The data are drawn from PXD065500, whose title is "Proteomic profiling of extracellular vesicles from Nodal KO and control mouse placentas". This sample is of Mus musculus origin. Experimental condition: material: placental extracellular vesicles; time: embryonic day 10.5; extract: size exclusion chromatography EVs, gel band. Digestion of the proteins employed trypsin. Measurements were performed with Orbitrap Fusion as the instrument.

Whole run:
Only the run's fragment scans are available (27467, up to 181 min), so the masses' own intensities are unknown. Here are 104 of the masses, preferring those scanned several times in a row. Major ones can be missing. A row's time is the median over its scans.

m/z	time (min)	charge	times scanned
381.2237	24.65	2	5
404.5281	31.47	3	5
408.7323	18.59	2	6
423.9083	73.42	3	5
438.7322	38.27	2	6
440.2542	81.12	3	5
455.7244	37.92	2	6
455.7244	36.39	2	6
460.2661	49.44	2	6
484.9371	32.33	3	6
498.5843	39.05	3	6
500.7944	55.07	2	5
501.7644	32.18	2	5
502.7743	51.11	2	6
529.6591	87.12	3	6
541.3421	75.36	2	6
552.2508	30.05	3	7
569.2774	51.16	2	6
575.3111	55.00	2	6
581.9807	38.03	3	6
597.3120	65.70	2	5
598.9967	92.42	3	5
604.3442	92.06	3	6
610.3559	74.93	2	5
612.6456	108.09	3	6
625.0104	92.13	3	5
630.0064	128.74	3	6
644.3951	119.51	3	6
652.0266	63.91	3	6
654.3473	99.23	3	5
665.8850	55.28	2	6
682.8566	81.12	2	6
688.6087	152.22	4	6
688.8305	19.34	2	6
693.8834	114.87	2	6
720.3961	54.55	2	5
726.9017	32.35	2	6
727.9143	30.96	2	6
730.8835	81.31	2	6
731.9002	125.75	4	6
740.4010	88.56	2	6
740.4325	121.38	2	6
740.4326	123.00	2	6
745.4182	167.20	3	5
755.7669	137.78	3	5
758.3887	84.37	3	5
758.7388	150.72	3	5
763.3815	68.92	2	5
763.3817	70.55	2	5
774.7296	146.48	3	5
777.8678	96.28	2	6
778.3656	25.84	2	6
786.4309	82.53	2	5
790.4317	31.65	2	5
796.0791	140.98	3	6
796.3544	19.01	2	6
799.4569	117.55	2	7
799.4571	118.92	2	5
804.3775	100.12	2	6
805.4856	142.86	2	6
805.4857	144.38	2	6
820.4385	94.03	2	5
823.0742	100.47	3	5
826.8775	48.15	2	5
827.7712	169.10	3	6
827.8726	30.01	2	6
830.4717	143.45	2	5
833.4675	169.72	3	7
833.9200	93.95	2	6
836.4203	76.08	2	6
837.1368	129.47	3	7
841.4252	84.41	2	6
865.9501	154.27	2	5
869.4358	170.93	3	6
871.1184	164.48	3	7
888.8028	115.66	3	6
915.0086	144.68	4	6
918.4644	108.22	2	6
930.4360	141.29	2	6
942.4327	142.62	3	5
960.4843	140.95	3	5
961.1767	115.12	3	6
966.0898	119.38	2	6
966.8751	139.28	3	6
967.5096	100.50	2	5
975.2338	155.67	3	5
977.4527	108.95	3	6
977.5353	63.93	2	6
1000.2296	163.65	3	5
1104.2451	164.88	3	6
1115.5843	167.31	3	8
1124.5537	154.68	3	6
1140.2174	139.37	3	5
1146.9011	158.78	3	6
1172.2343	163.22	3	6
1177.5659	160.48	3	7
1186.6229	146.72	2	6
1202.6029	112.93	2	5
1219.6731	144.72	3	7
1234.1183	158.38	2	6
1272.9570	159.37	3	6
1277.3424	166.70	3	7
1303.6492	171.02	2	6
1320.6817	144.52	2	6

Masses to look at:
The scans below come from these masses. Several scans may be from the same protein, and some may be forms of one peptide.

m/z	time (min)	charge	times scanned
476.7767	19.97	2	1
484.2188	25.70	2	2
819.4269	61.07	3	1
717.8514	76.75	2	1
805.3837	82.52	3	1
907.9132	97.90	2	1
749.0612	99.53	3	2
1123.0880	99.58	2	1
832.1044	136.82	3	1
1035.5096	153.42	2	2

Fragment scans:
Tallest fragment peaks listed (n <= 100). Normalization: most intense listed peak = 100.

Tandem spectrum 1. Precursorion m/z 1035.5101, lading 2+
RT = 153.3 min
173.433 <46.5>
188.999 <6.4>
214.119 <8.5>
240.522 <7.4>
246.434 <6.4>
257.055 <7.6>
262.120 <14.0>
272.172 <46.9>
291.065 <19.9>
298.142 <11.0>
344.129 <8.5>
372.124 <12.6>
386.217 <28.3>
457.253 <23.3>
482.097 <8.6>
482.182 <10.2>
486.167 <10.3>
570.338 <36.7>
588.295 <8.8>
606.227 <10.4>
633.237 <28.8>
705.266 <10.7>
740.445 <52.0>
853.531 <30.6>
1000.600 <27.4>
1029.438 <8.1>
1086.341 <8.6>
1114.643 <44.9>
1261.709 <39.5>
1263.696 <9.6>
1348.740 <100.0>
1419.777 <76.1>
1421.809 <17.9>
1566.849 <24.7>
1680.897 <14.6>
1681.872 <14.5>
ID: EC[+58.0055]VNFASFNFLGLLANPR
Chance of being right: 0.90
Source protein: Serine palmitoyltransferase 1 (Sptlc1, O35704)
Interpreted peaks: y12 = 1348.740 | y13 = 1419.777 | y7 = 740.445 | y2 = 272.172 | y10 = 1114.643 | y11 = 1261.709 | y5 = 570.338 | y8 = 853.531 | b5-H2O = 633.237 | y3 = 386.217 | y9 = 1000.600 | y14 = 1566.849 | y4 = 457.253 | b2 = 291.065 | y15 = 1680.897 | int(NF) = 262.120 | b3-H2O = 372.124 | b6-NH3 = 705.266 | b4-H2O = 486.167 | int(VN) = 214.119

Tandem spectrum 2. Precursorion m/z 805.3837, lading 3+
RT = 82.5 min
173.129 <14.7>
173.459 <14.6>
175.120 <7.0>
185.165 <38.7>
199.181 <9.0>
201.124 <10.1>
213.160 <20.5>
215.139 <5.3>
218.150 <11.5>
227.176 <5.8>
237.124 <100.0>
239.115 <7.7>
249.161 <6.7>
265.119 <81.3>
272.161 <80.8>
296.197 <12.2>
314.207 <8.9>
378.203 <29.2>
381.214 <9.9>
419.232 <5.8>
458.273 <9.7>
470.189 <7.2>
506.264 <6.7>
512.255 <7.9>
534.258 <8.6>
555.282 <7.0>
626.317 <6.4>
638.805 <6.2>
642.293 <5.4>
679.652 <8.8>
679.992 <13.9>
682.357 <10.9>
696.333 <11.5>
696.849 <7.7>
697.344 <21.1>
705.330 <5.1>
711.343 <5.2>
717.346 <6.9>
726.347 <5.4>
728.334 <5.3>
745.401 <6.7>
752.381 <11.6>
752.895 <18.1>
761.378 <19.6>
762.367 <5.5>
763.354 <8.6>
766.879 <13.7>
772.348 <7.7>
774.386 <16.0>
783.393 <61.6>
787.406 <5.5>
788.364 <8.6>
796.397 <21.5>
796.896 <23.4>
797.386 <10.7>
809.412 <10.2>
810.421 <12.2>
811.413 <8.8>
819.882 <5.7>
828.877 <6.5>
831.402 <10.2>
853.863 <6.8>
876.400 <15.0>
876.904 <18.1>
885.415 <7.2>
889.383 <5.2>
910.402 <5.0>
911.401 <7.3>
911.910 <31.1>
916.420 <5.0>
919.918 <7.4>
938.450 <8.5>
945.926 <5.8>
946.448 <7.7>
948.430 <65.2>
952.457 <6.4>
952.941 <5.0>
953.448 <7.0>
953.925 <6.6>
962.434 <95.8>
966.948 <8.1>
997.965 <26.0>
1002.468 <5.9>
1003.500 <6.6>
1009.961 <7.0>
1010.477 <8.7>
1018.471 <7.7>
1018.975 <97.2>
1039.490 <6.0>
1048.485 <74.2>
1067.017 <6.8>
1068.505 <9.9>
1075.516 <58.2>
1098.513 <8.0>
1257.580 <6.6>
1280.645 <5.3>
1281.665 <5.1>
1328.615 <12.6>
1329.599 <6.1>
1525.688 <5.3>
ID: TYILTC[+58.0055]EHDVLRDDGIMYAK
Chance of being right: 0.90
Source protein: Neutral cholesterol ester hydrolase 1 (Nceh1, Q8BLF1)
Interpreted peaks: a2 = 237.124 | y17++ = 1018.975 | y16++ = 962.434 | b2 = 265.119 | y18++ = 1075.516 | int(VL-CO) = 185.165 | y15++ = 911.910 | b3 = 378.203 | int(VL) = 213.160 | y17+++ iso1 = 679.992 | y13++ = 766.879 | b11-H2O = 1328.615 | y2 = 218.150 | y6 = 682.357 | y7 = 797.386 | y14++ = 831.402 | y2-NH3 = 201.124 | y3 = 381.214 | int(IL-CO) = 199.181 | y17+++ = 679.652 | y17-H2O++ iso1 = 1010.477 | y4 = 512.255 | y17-H2O++ = 1009.961 | y18+++ = 717.346 | y16-NH3++ = 953.925 | b11-H2O iso1 = 1329.599 | int(IL) = 227.176 | int(LT) = 215.139

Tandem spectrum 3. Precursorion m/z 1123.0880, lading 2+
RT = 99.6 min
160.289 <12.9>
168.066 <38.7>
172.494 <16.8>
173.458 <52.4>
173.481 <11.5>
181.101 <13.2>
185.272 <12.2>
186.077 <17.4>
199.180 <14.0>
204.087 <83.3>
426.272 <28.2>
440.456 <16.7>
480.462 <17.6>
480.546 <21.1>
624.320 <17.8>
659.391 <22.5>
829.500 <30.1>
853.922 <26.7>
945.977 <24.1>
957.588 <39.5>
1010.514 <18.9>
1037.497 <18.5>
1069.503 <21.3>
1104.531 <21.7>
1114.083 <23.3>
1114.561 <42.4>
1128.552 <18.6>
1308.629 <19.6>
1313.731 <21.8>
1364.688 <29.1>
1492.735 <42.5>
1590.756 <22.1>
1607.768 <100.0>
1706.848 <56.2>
ID: LLQAIVDQC[+58.0055]MDKGIALTQAR
Chance of being right: 0.90
Source protein: Serine palmitoyltransferase 1 (Sptlc1, O35704)
Interpreted peaks: y14 = 1607.768 | y15 = 1706.848 | y13 = 1492.735 | p-NH3++ = 1114.561 | y9 = 957.588 | y8 = 829.500 | y12 = 1364.688 | b4 = 426.272 | y15++ = 853.922 | y17++ = 945.977 | p-H2O++ = 1114.083 | y6 = 659.391 | y14-NH3 = 1590.756 | a2 = 199.180

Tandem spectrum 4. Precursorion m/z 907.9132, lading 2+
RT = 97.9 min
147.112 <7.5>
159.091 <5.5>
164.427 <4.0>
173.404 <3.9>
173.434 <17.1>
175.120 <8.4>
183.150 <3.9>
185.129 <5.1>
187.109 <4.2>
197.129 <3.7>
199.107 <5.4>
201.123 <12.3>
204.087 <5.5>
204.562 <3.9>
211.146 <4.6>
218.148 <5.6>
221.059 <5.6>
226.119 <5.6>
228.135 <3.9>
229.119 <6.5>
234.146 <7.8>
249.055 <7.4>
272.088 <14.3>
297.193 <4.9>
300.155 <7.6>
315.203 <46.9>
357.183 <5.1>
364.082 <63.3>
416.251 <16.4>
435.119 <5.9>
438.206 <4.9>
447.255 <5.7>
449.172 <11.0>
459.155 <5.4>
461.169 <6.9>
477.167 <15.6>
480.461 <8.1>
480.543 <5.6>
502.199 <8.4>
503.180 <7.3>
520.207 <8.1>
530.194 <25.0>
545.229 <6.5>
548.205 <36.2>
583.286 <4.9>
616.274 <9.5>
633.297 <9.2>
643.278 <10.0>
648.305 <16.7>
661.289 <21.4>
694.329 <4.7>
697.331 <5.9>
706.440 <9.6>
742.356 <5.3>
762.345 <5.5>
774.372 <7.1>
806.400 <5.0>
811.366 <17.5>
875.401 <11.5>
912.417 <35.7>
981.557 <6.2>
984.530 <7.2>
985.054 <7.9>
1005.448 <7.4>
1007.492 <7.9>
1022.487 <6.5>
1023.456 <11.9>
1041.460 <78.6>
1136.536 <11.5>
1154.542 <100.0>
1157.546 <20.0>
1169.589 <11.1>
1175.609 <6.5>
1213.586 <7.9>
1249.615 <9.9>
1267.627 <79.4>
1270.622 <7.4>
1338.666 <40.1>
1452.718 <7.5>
ID: SC[+58.0055]DLALLETYC[+58.0055]ATPAK
Chance of being right: 0.90
Source protein: Insulin-like growth factor 2 (Igf2, P09535)
Interpreted peaks: y10 = 1154.542 | y11 = 1267.627 | y9 = 1041.460 | b3 = 364.082 | y3 = 315.203 | y12 = 1338.666 | b5 = 548.205 | y8 = 912.417 | b5-H2O = 530.194 | b6 = 661.289 | y7 = 811.366 | y6 = 648.305 | y4 = 416.251 | b4 = 477.167 | y2-NH3 = 201.123 | y9-H2O = 1023.456 | y10-H2O = 1136.536 | a4 = 449.172 | b6-H2O = 643.278 | y11-H2O = 1249.615 | a6 = 633.297 | a5 = 520.207 | int(DLA) = 300.155 | y1 = 147.112 | b2 = 249.055 | b7 = 774.372 | int(C[+58.0055]DLA) = 461.169 | int(DL) = 229.119 | y2 = 218.148 | a2 = 221.059 | int(TP) = 199.107 | b4-H2O = 459.155 | int(LA) = 185.129 | y3-H2O = 297.193

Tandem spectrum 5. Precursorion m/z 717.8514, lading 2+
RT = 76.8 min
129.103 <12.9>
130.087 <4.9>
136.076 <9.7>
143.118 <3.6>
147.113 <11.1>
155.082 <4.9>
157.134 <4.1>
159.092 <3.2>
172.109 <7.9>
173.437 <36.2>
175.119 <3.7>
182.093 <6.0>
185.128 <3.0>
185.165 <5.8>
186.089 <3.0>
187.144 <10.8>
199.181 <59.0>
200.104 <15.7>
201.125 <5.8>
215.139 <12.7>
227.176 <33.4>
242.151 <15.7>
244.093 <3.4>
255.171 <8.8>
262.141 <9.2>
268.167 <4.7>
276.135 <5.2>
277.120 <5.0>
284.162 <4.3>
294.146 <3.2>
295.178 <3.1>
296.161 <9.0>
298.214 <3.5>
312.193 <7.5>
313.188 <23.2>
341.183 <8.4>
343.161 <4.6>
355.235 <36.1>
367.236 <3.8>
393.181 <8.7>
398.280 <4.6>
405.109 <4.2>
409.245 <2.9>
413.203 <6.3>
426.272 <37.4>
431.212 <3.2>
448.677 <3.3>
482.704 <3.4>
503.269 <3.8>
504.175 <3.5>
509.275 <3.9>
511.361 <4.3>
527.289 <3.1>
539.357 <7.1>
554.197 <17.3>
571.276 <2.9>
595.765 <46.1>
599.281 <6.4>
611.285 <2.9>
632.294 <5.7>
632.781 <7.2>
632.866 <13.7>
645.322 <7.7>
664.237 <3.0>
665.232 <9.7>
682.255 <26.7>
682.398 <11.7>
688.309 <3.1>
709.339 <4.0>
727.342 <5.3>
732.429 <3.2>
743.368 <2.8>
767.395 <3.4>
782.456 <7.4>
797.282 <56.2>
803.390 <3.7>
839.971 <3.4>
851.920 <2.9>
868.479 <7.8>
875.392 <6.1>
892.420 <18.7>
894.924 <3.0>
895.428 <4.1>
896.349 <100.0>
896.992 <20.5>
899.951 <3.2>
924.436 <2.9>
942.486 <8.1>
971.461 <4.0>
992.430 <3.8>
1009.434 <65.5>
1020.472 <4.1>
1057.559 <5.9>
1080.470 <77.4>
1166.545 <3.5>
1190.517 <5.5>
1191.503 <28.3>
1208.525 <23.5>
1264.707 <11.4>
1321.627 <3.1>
Against scan 3, the neutral mass is about 810.47 Da lighter. Shared peaks include scan 3's b4. Shifted by that mass, divided by the ion's charge: scan 3's y9 to 147.113 (y1 here), y13 to 682.255 (y5 here), y14 to 797.282 (y6 here), y15++ to 448.677 (y7++ here).
ID: LLQAIVDQC[+58.0055]MDK
Chance of being right: 0.90
Source protein: Serine palmitoyltransferase 1 (Sptlc1, O35704)
Interpreted peaks: y7 = 896.349 | y9 = 1080.470 | y8 = 1009.434 | a2 = 199.181 | y6 = 797.282 | y10-H2O++ = 595.765 | b4 = 426.272 | b3 = 355.235 | b2 = 227.176 | y10-NH3 = 1191.503 | y5 = 682.255 | y10 = 1208.525 | int(LQA) = 313.188 | y4 = 554.197 | int(QA) = 200.104 | int(LQ) = 242.151 | y1-H2O = 129.103 | y1 = 147.113 | y5-NH3 = 665.232 | y2 = 262.141 | y3 = 393.181 | int(QA-CO) = 172.109 | b5 = 539.357 | y10-H2O = 1190.517 | y1-NH3 = 130.087 | a4 = 398.280 | int(VDQ) = 343.161 | a5 = 511.361 | int(DQC[+58.0055]) = 405.109 | int(AI-CO) = 157.134 | p-NH3++ = 709.339 | int(VDQC[+58.0055]) = 504.175 | int(DQ) = 244.093 | y7++ = 448.677 | y11 = 1321.627 | int(AI) = 185.128 | b4-NH3 = 409.245

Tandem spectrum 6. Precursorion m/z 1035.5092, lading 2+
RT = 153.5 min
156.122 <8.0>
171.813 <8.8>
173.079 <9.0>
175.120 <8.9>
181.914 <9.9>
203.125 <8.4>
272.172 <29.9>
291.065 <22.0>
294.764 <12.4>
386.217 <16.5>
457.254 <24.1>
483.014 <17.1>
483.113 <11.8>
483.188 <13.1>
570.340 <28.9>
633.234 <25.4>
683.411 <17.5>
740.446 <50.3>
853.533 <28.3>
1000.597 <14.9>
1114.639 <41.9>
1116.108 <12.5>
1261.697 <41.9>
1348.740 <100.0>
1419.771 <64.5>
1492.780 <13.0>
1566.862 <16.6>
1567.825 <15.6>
Same precursor as scan 1 and at about the same time. The peaks in common include scan 1's y7, y8, y9, y10, y11, y12, y13 and y14.
ID: EC[+58.0055]VNFASFNFLGLLANPR
Chance of being right: 0.90
Source protein: Serine palmitoyltransferase 1 (Sptlc1, O35704)
Interpreted peaks: y12 = 1348.740 | y13 = 1419.771 | y7 = 740.446 | y10 = 1114.639 | y11 = 1261.697 | y2 = 272.172 | y5 = 570.340 | y8 = 853.533 | b5-H2O = 633.234 | y4 = 457.254 | b2 = 291.065 | y6 = 683.411 | y14 = 1566.862 | y3 = 386.217 | y9 = 1000.597 | y1 = 175.120

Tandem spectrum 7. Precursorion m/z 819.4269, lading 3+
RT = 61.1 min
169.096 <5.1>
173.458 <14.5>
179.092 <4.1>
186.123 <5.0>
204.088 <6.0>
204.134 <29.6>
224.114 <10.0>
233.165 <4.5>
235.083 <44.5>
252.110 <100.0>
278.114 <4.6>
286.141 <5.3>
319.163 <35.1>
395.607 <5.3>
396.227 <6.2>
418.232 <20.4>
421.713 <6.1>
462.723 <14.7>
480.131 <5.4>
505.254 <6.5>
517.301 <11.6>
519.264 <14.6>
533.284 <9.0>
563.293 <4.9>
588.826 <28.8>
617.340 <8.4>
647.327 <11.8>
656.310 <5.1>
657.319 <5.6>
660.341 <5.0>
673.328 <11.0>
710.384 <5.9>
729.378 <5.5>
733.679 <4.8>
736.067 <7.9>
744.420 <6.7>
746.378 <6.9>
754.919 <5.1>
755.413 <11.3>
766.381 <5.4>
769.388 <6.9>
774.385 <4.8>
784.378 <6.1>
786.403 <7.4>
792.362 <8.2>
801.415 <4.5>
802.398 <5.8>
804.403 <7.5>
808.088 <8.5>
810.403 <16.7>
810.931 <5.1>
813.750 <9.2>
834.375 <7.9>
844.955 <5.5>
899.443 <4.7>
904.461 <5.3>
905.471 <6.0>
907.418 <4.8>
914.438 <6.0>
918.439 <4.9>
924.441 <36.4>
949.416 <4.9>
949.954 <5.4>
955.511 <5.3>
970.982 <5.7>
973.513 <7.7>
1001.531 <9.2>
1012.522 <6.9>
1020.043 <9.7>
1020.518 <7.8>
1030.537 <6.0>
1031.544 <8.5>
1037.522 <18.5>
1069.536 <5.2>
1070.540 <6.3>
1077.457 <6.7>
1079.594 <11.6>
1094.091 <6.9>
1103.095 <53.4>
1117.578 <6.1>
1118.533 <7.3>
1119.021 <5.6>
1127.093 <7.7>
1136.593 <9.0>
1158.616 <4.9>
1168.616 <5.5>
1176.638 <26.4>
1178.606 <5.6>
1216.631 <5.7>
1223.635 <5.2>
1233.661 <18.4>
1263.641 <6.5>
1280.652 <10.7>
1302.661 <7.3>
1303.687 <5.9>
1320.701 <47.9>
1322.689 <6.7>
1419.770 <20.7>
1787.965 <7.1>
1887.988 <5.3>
ID: NHPALNYNIVSGPPTHNIVVN(deam)GK
Chance of being right: 0.99
Source protein: Serine palmitoyltransferase 1 (Sptlc1, O35704)
Interpreted peaks: b2 = 252.110 | y21++ = 1103.095 | y13 = 1320.701 | b2-NH3 = 235.083 | b8 = 924.441 | y3 = 319.163 | y2 = 204.134 | y11++ = 588.826 | y11 = 1176.638 | y14 = 1419.770 | y4 = 418.232 | b9 = 1037.522 | y12 = 1233.661 | b7 = 810.403 | b8++ = 462.723 | b9++ = 519.264 | b6 = 647.327 | y10 = 1079.594 | y5 = 517.301 | int(PALNYN) = 673.328 | b12 = 1280.652 | a2 = 224.114 | b19++ = 1020.043 | p-NH3+++ = 813.750 | b5 = 533.284 | b10 = 1136.593 | y12++ = 617.340 | b9-NH3 = 1020.518 | b21++ = 1127.093 | y13-H2O = 1302.661 | y21-H2O++ = 1094.091 | y7 = 744.420 | b12-NH3 = 1263.641 | int(PALN) = 396.227 | y17++ = 905.471 | y14++ = 710.384 | y13-NH3 = 1303.687 | y12-NH3 = 1216.631 | b14-NH3++ = 729.378 | b11 = 1223.635 | int(PA) = 169.096 | int(PPTHNI) = 660.341 | y2-H2O = 186.123 | y11-H2O = 1158.616 | int(PTHNI) = 563.293 | b8-NH3 = 907.418 | int(NY) = 278.114

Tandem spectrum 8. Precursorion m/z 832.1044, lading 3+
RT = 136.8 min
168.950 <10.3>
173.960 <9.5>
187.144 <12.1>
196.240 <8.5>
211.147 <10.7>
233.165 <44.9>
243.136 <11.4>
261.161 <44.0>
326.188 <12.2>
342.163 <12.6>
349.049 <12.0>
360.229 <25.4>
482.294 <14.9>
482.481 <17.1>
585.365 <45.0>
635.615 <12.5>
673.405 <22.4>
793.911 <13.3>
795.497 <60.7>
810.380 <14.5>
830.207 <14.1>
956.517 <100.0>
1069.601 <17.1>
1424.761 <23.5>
ID: FIVVEGLYMNTGTIC[+58.0055]PLPELVK
Chance of being right: 0.90
Source protein: Serine palmitoyltransferase 1 (Sptlc1, O35704)
Interpreted peaks: y8 = 956.517 | y7 = 795.497 | y5 = 585.365 | a2 = 233.165 | b2 = 261.161 | b3 = 360.229 | y13-H2O = 1424.761 | y9 = 1069.601 | int(EL) = 243.136 | int(PL) = 211.147

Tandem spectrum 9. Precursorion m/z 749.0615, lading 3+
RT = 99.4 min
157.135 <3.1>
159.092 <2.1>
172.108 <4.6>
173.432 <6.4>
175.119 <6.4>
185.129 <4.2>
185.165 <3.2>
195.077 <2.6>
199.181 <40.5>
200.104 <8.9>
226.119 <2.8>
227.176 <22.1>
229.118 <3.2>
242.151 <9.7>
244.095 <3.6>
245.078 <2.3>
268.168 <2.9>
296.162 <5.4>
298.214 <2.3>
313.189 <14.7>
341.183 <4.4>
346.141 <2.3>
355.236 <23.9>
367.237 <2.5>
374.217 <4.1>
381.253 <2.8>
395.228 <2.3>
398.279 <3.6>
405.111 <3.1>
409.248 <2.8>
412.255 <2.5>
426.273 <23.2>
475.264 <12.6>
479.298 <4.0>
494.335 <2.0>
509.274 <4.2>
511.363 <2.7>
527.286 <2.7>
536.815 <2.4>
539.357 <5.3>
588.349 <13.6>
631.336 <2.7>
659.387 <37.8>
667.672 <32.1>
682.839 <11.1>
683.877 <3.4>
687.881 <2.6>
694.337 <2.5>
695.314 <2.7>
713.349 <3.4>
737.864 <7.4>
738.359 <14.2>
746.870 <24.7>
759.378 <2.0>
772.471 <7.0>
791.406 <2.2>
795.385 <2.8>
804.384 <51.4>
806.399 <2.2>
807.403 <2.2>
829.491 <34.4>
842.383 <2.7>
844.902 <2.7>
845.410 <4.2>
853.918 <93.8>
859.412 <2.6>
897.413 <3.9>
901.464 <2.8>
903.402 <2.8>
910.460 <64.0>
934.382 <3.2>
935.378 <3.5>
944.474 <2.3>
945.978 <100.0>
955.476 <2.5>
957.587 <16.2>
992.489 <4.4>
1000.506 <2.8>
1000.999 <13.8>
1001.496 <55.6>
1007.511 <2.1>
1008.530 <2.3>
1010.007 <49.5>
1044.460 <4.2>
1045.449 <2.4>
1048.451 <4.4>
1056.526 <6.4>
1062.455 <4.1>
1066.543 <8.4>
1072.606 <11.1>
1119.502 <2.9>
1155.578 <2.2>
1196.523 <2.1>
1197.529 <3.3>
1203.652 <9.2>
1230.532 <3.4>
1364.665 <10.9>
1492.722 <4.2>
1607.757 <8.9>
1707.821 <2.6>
The same neutral mass as scan 3, in a different charge state and at about the same time. Recurring here: scan 3's y6, y8, y9, y12, y13, y14, y15++ and y17++.
ID: LLQAIVDQC[+58.0055]MDKGIALTQAR
Chance of being right: 0.90
Source protein: Serine palmitoyltransferase 1 (Sptlc1, O35704)
Interpreted peaks: y17++ = 945.978 | y15++ = 853.918 | y16++ = 910.460 | y18-NH3++ = 1001.496 | y14++ = 804.384 | y18++ = 1010.007 | a2 = 199.181 | y6 = 659.387 | y8 = 829.491 | y13++ = 746.870 | b3 = 355.236 | b4 = 426.273 | b2 = 227.176 | y9 = 957.587 | int(LQA) = 313.189 | y13-NH3++ = 738.359 | y18-H2O++ = 1000.999 | y5 = 588.349 | y4 = 475.264 | y10 = 1072.606 | y12++ = 682.839 | y12 = 1364.665 | int(LQ) = 242.151 | y11 = 1203.652 | int(QA) = 200.104 | y14 = 1607.757 | y19++ = 1066.543 | y13-H2O++ = 737.864 | y7 = 772.471 | y1 = 175.119 | b5 = 539.357 | int(QA-CO) = 172.108 | y13 = 1492.722 | int(AI) = 185.129 | y15-NH3++ = 845.410 | y3 = 374.217 | y9++ = 479.298 | int(DQ) = 244.095 | a4 = 398.279 | int(DQC[+58.0055]) = 405.111 | int(AI-CO) = 157.135 | b4-NH3 = 409.248 | a5 = 511.363 | int(QAIV) = 412.255 | y10++ = 536.815 | int(IAL) = 298.214

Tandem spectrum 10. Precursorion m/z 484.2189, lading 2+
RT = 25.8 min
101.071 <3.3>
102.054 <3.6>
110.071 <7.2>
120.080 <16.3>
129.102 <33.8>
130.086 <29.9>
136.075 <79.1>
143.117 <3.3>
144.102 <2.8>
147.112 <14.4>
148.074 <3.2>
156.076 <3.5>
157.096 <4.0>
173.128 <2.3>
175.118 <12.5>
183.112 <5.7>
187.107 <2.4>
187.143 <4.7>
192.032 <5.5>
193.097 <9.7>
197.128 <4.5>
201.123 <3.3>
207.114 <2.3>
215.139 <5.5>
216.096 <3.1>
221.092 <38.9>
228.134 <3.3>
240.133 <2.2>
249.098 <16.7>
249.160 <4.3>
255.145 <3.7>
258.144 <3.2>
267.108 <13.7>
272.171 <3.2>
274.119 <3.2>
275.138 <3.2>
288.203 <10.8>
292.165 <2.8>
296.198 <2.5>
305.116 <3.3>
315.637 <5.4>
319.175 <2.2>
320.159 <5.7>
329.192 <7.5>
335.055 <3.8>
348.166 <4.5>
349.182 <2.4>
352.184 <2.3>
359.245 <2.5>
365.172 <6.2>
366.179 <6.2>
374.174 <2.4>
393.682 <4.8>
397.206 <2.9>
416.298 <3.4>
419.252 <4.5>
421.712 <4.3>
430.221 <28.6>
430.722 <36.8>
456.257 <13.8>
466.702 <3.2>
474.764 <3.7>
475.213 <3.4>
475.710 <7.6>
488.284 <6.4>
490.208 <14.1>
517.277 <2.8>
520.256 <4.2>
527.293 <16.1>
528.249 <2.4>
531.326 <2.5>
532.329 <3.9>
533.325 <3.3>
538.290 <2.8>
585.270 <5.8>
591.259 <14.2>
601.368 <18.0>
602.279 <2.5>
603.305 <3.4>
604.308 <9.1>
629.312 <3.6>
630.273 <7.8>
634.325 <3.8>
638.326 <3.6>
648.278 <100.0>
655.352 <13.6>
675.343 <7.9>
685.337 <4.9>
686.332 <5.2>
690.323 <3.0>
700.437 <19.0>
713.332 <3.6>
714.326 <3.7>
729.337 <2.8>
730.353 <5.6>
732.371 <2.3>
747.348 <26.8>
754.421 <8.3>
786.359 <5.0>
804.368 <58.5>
ID: YGVGTC[+58.0055]GPR
Chance of being right: 0.90
Source protein: Serine palmitoyltransferase 1 (Sptlc1, O35704)
Interpreted peaks: y6 = 648.278 | Y immonium = 136.075 | y8 = 804.368 | b2 = 221.092 | int(GV-CO) = 129.102 | y7 = 747.348 | y5 = 591.259 | y4 = 490.208 | y1 = 175.118 | a2 = 193.097 | y6-H2O = 630.273 | p-NH3++ = 475.710 | y3 = 329.192 | y7-H2O++ = 365.172 | b3 = 320.159 | y6-H2O++ = 315.637 | y8-H2O = 786.359 | y8-H2O++ = 393.682 | int(GV) = 157.096 | y2-NH3 = 255.145 | p-H2O++ = 475.213 | int(VGT) = 258.144 | y2 = 272.171 | a3 = 292.165 | y7-H2O = 729.337 | y7++ = 374.174 | int(VGT-H2O) = 240.133

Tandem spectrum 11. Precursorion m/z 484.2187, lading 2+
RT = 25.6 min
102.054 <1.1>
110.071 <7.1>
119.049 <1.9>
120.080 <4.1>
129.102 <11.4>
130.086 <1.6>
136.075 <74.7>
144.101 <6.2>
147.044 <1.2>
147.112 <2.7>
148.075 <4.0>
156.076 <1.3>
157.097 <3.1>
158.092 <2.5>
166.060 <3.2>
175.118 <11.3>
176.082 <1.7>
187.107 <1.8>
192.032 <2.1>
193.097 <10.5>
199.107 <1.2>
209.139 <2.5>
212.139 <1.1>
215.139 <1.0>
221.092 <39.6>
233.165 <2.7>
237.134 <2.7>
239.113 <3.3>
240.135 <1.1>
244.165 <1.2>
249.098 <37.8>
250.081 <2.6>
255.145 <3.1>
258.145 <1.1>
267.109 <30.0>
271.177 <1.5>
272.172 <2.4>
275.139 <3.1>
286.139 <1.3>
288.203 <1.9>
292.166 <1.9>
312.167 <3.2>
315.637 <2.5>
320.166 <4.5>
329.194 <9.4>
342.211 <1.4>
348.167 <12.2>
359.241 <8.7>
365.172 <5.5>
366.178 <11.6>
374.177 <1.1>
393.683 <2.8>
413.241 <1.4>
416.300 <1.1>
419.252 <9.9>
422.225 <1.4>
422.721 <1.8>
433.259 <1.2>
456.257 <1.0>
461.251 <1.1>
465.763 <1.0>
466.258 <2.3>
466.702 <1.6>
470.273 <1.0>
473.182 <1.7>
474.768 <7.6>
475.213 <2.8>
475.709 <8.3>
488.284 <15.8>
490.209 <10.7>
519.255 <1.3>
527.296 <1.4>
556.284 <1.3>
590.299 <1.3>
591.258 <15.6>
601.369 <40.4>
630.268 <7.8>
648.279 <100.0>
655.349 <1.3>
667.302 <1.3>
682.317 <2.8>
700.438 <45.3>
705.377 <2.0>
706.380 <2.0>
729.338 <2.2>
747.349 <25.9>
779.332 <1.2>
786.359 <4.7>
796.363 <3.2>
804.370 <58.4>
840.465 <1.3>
Same precursor as scan 10 and at about the same time. The peaks in common include that scan's y2, y3, y4, y5, y6, y7, y7++ and y8.
ID: YGVGTC[+58.0055]GPR
Chance of being right: 0.90
Source protein: Serine palmitoyltransferase 1 (Sptlc1, O35704)
Interpreted peaks: y6 = 648.279 | Y immonium = 136.075 | y8 = 804.370 | b2 = 221.092 | y7 = 747.349 | y5 = 591.258 | int(GV-CO) = 129.102 | y1 = 175.118 | y4 = 490.209 | a2 = 193.097 | y3 = 329.194 | p-NH3++ = 475.709 | y6-H2O = 630.268 | y7-H2O++ = 365.172 | y8-H2O = 786.359 | y3-NH3 = 312.167 | int(GV) = 157.097 | y2-NH3 = 255.145 | y8-H2O++ = 393.683 | p-H2O++ = 475.213 | y1-NH3 = 158.092 | y6-H2O++ = 315.637 | y2 = 272.172 | y7-H2O = 729.338 | a3 = 292.166 | y4-NH3 = 473.182 | y7++ = 374.177 | int(VGT) = 258.145 | int(VGT-H2O) = 240.135

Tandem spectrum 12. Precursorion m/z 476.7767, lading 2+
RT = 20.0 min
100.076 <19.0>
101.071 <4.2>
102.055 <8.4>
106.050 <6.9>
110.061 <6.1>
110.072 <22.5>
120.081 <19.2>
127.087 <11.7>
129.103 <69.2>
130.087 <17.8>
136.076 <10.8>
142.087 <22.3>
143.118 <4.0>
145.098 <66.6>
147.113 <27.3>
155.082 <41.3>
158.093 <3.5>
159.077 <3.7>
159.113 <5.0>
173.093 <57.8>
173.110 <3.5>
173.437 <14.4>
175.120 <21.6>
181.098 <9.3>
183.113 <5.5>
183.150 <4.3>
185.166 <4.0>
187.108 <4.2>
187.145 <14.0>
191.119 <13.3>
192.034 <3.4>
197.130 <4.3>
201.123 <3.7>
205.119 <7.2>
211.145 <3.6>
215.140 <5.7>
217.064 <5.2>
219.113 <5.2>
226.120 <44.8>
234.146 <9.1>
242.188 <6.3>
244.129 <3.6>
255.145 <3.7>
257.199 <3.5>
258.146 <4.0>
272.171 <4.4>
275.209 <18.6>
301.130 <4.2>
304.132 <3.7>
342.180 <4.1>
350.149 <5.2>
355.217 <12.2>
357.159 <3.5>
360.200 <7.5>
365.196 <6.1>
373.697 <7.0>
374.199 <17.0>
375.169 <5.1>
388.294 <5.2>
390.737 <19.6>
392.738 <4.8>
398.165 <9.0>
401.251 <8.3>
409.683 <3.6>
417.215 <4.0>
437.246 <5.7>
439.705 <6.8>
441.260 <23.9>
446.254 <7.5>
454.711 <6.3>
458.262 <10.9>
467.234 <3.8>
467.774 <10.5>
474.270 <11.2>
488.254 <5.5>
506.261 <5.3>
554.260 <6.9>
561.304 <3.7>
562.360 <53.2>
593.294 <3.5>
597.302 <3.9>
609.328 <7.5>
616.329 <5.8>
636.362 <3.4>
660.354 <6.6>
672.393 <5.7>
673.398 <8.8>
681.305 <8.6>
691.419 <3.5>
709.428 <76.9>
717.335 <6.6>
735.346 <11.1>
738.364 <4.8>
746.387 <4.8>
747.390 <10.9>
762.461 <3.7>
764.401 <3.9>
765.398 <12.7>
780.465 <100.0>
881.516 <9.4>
ID: ATAFSSLKK
Chance of being right: 0.99
Source protein: Serine palmitoyltransferase 1 (Sptlc1, O35704)
Interpreted peaks: y7 = 780.465 | y6 = 709.428 | y1-H2O = 129.103 | a2 = 145.098 | b2 = 173.093 | y5 = 562.360 | b3-H2O = 226.120 | b2-H2O = 155.082 | y1 = 147.113 | y8++ = 441.260 | y7++ = 390.737 | F immonium = 120.081 | y2 = 275.209 | y1-NH3 = 130.087 | int(AF-CO) = 191.119 | y6++ = 355.217 | p-H2O++ = 467.774 | y8 = 881.516 | int(LK) = 242.188 | int(SL-H2O) = 183.113 | y3 = 388.294 | int(AF) = 219.113 | y7-H2O = 762.461 | int(SL) = 201.123 | b3 = 244.129 | y2-H2O = 257.199 | y6-H2O = 691.419

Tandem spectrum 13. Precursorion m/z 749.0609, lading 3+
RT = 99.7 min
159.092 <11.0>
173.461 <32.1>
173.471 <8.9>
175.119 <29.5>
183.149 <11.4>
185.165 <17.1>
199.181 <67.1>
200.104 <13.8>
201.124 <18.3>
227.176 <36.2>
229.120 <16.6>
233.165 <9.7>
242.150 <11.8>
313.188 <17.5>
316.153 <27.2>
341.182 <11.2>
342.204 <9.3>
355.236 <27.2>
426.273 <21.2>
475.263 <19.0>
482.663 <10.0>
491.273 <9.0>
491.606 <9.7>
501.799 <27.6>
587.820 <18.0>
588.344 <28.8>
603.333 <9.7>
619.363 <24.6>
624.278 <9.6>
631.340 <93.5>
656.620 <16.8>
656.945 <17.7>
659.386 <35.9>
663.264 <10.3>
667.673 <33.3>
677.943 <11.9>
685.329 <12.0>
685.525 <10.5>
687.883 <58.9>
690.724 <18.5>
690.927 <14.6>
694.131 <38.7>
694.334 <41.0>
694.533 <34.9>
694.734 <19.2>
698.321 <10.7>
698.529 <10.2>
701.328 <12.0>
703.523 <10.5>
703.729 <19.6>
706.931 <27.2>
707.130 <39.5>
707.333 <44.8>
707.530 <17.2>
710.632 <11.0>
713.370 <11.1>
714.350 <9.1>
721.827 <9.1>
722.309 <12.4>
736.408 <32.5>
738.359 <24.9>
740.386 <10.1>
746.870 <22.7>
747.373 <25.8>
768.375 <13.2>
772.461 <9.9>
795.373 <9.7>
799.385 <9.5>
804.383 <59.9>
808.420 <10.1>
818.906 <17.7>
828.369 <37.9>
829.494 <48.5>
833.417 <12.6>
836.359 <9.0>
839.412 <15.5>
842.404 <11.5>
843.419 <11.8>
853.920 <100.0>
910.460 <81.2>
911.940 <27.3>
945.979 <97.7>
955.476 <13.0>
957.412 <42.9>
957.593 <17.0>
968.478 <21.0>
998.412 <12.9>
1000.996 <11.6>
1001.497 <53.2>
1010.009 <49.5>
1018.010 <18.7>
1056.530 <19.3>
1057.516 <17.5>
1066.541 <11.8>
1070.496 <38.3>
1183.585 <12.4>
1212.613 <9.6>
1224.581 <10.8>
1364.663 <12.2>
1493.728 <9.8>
Same neutral mass as scan 3, at another charge and at about the same time. The peaks in common include scan 3's b4, y6, y8, y9, y12, y15++ and y17++.
ID: LLQAIVDQC[+58.0055]MDKGIALTQAR
Chance of being right: 0.90
Source protein: Serine palmitoyltransferase 1 (Sptlc1, O35704)
Interpreted peaks: y15++ = 853.920 | y17++ = 945.979 | y16++ = 910.460 | a2 = 199.181 | y14++ = 804.383 | y18-NH3++ = 1001.497 | y18++ = 1010.009 | y8 = 829.494 | b2 = 227.176 | y6 = 659.386 | y1 = 175.119 | y5 = 588.344 | b3 = 355.236 | y13++ iso1 = 747.373 | y13-NH3++ = 738.359 | y13++ = 746.870 | b4 = 426.273 | y4 = 475.263 | int(LQA) = 313.188 | y9 = 957.593 | y12 = 1364.663 | int(GIA) = 242.150 | y19++ = 1066.541 | y18-H2O++ = 1000.996 | y7 = 772.461 | y14-H2O++ = 795.373

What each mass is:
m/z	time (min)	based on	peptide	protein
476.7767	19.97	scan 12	ATAFSSLKK	Sptlc1
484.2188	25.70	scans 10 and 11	YGVGTC[+58.0055]GPR	Sptlc1
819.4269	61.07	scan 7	NHPALNYNIVSGPPTHNIVVN(deam)GK	Sptlc1
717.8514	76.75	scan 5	LLQAIVDQC[+58.0055]MDK	Sptlc1
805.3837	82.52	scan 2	TYILTC[+58.0055]EHDVLRDDGIMYAK	Nceh1
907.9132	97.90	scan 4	SC[+58.0055]DLALLETYC[+58.0055]ATPAK	Igf2
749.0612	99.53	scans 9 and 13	LLQAIVDQC[+58.0055]MDKGIALTQAR	Sptlc1
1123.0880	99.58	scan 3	LLQAIVDQC[+58.0055]MDKGIALTQAR	Sptlc1
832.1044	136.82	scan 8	FIVVEGLYMNTGTIC[+58.0055]PLPELVK	Sptlc1
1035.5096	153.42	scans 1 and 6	EC[+58.0055]VNFASFNFLGLLANPR	Sptlc1

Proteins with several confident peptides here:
- Scans 1, 3, 5, 6, 7, 8, 9, 10, 11, 12 and 13: 7 peptides of Serine palmitoyltransferase 1 (Sptlc1, O35704). These scans cover residues 76-116, 119-136, 241-262 and 411-430 of its 473 residues.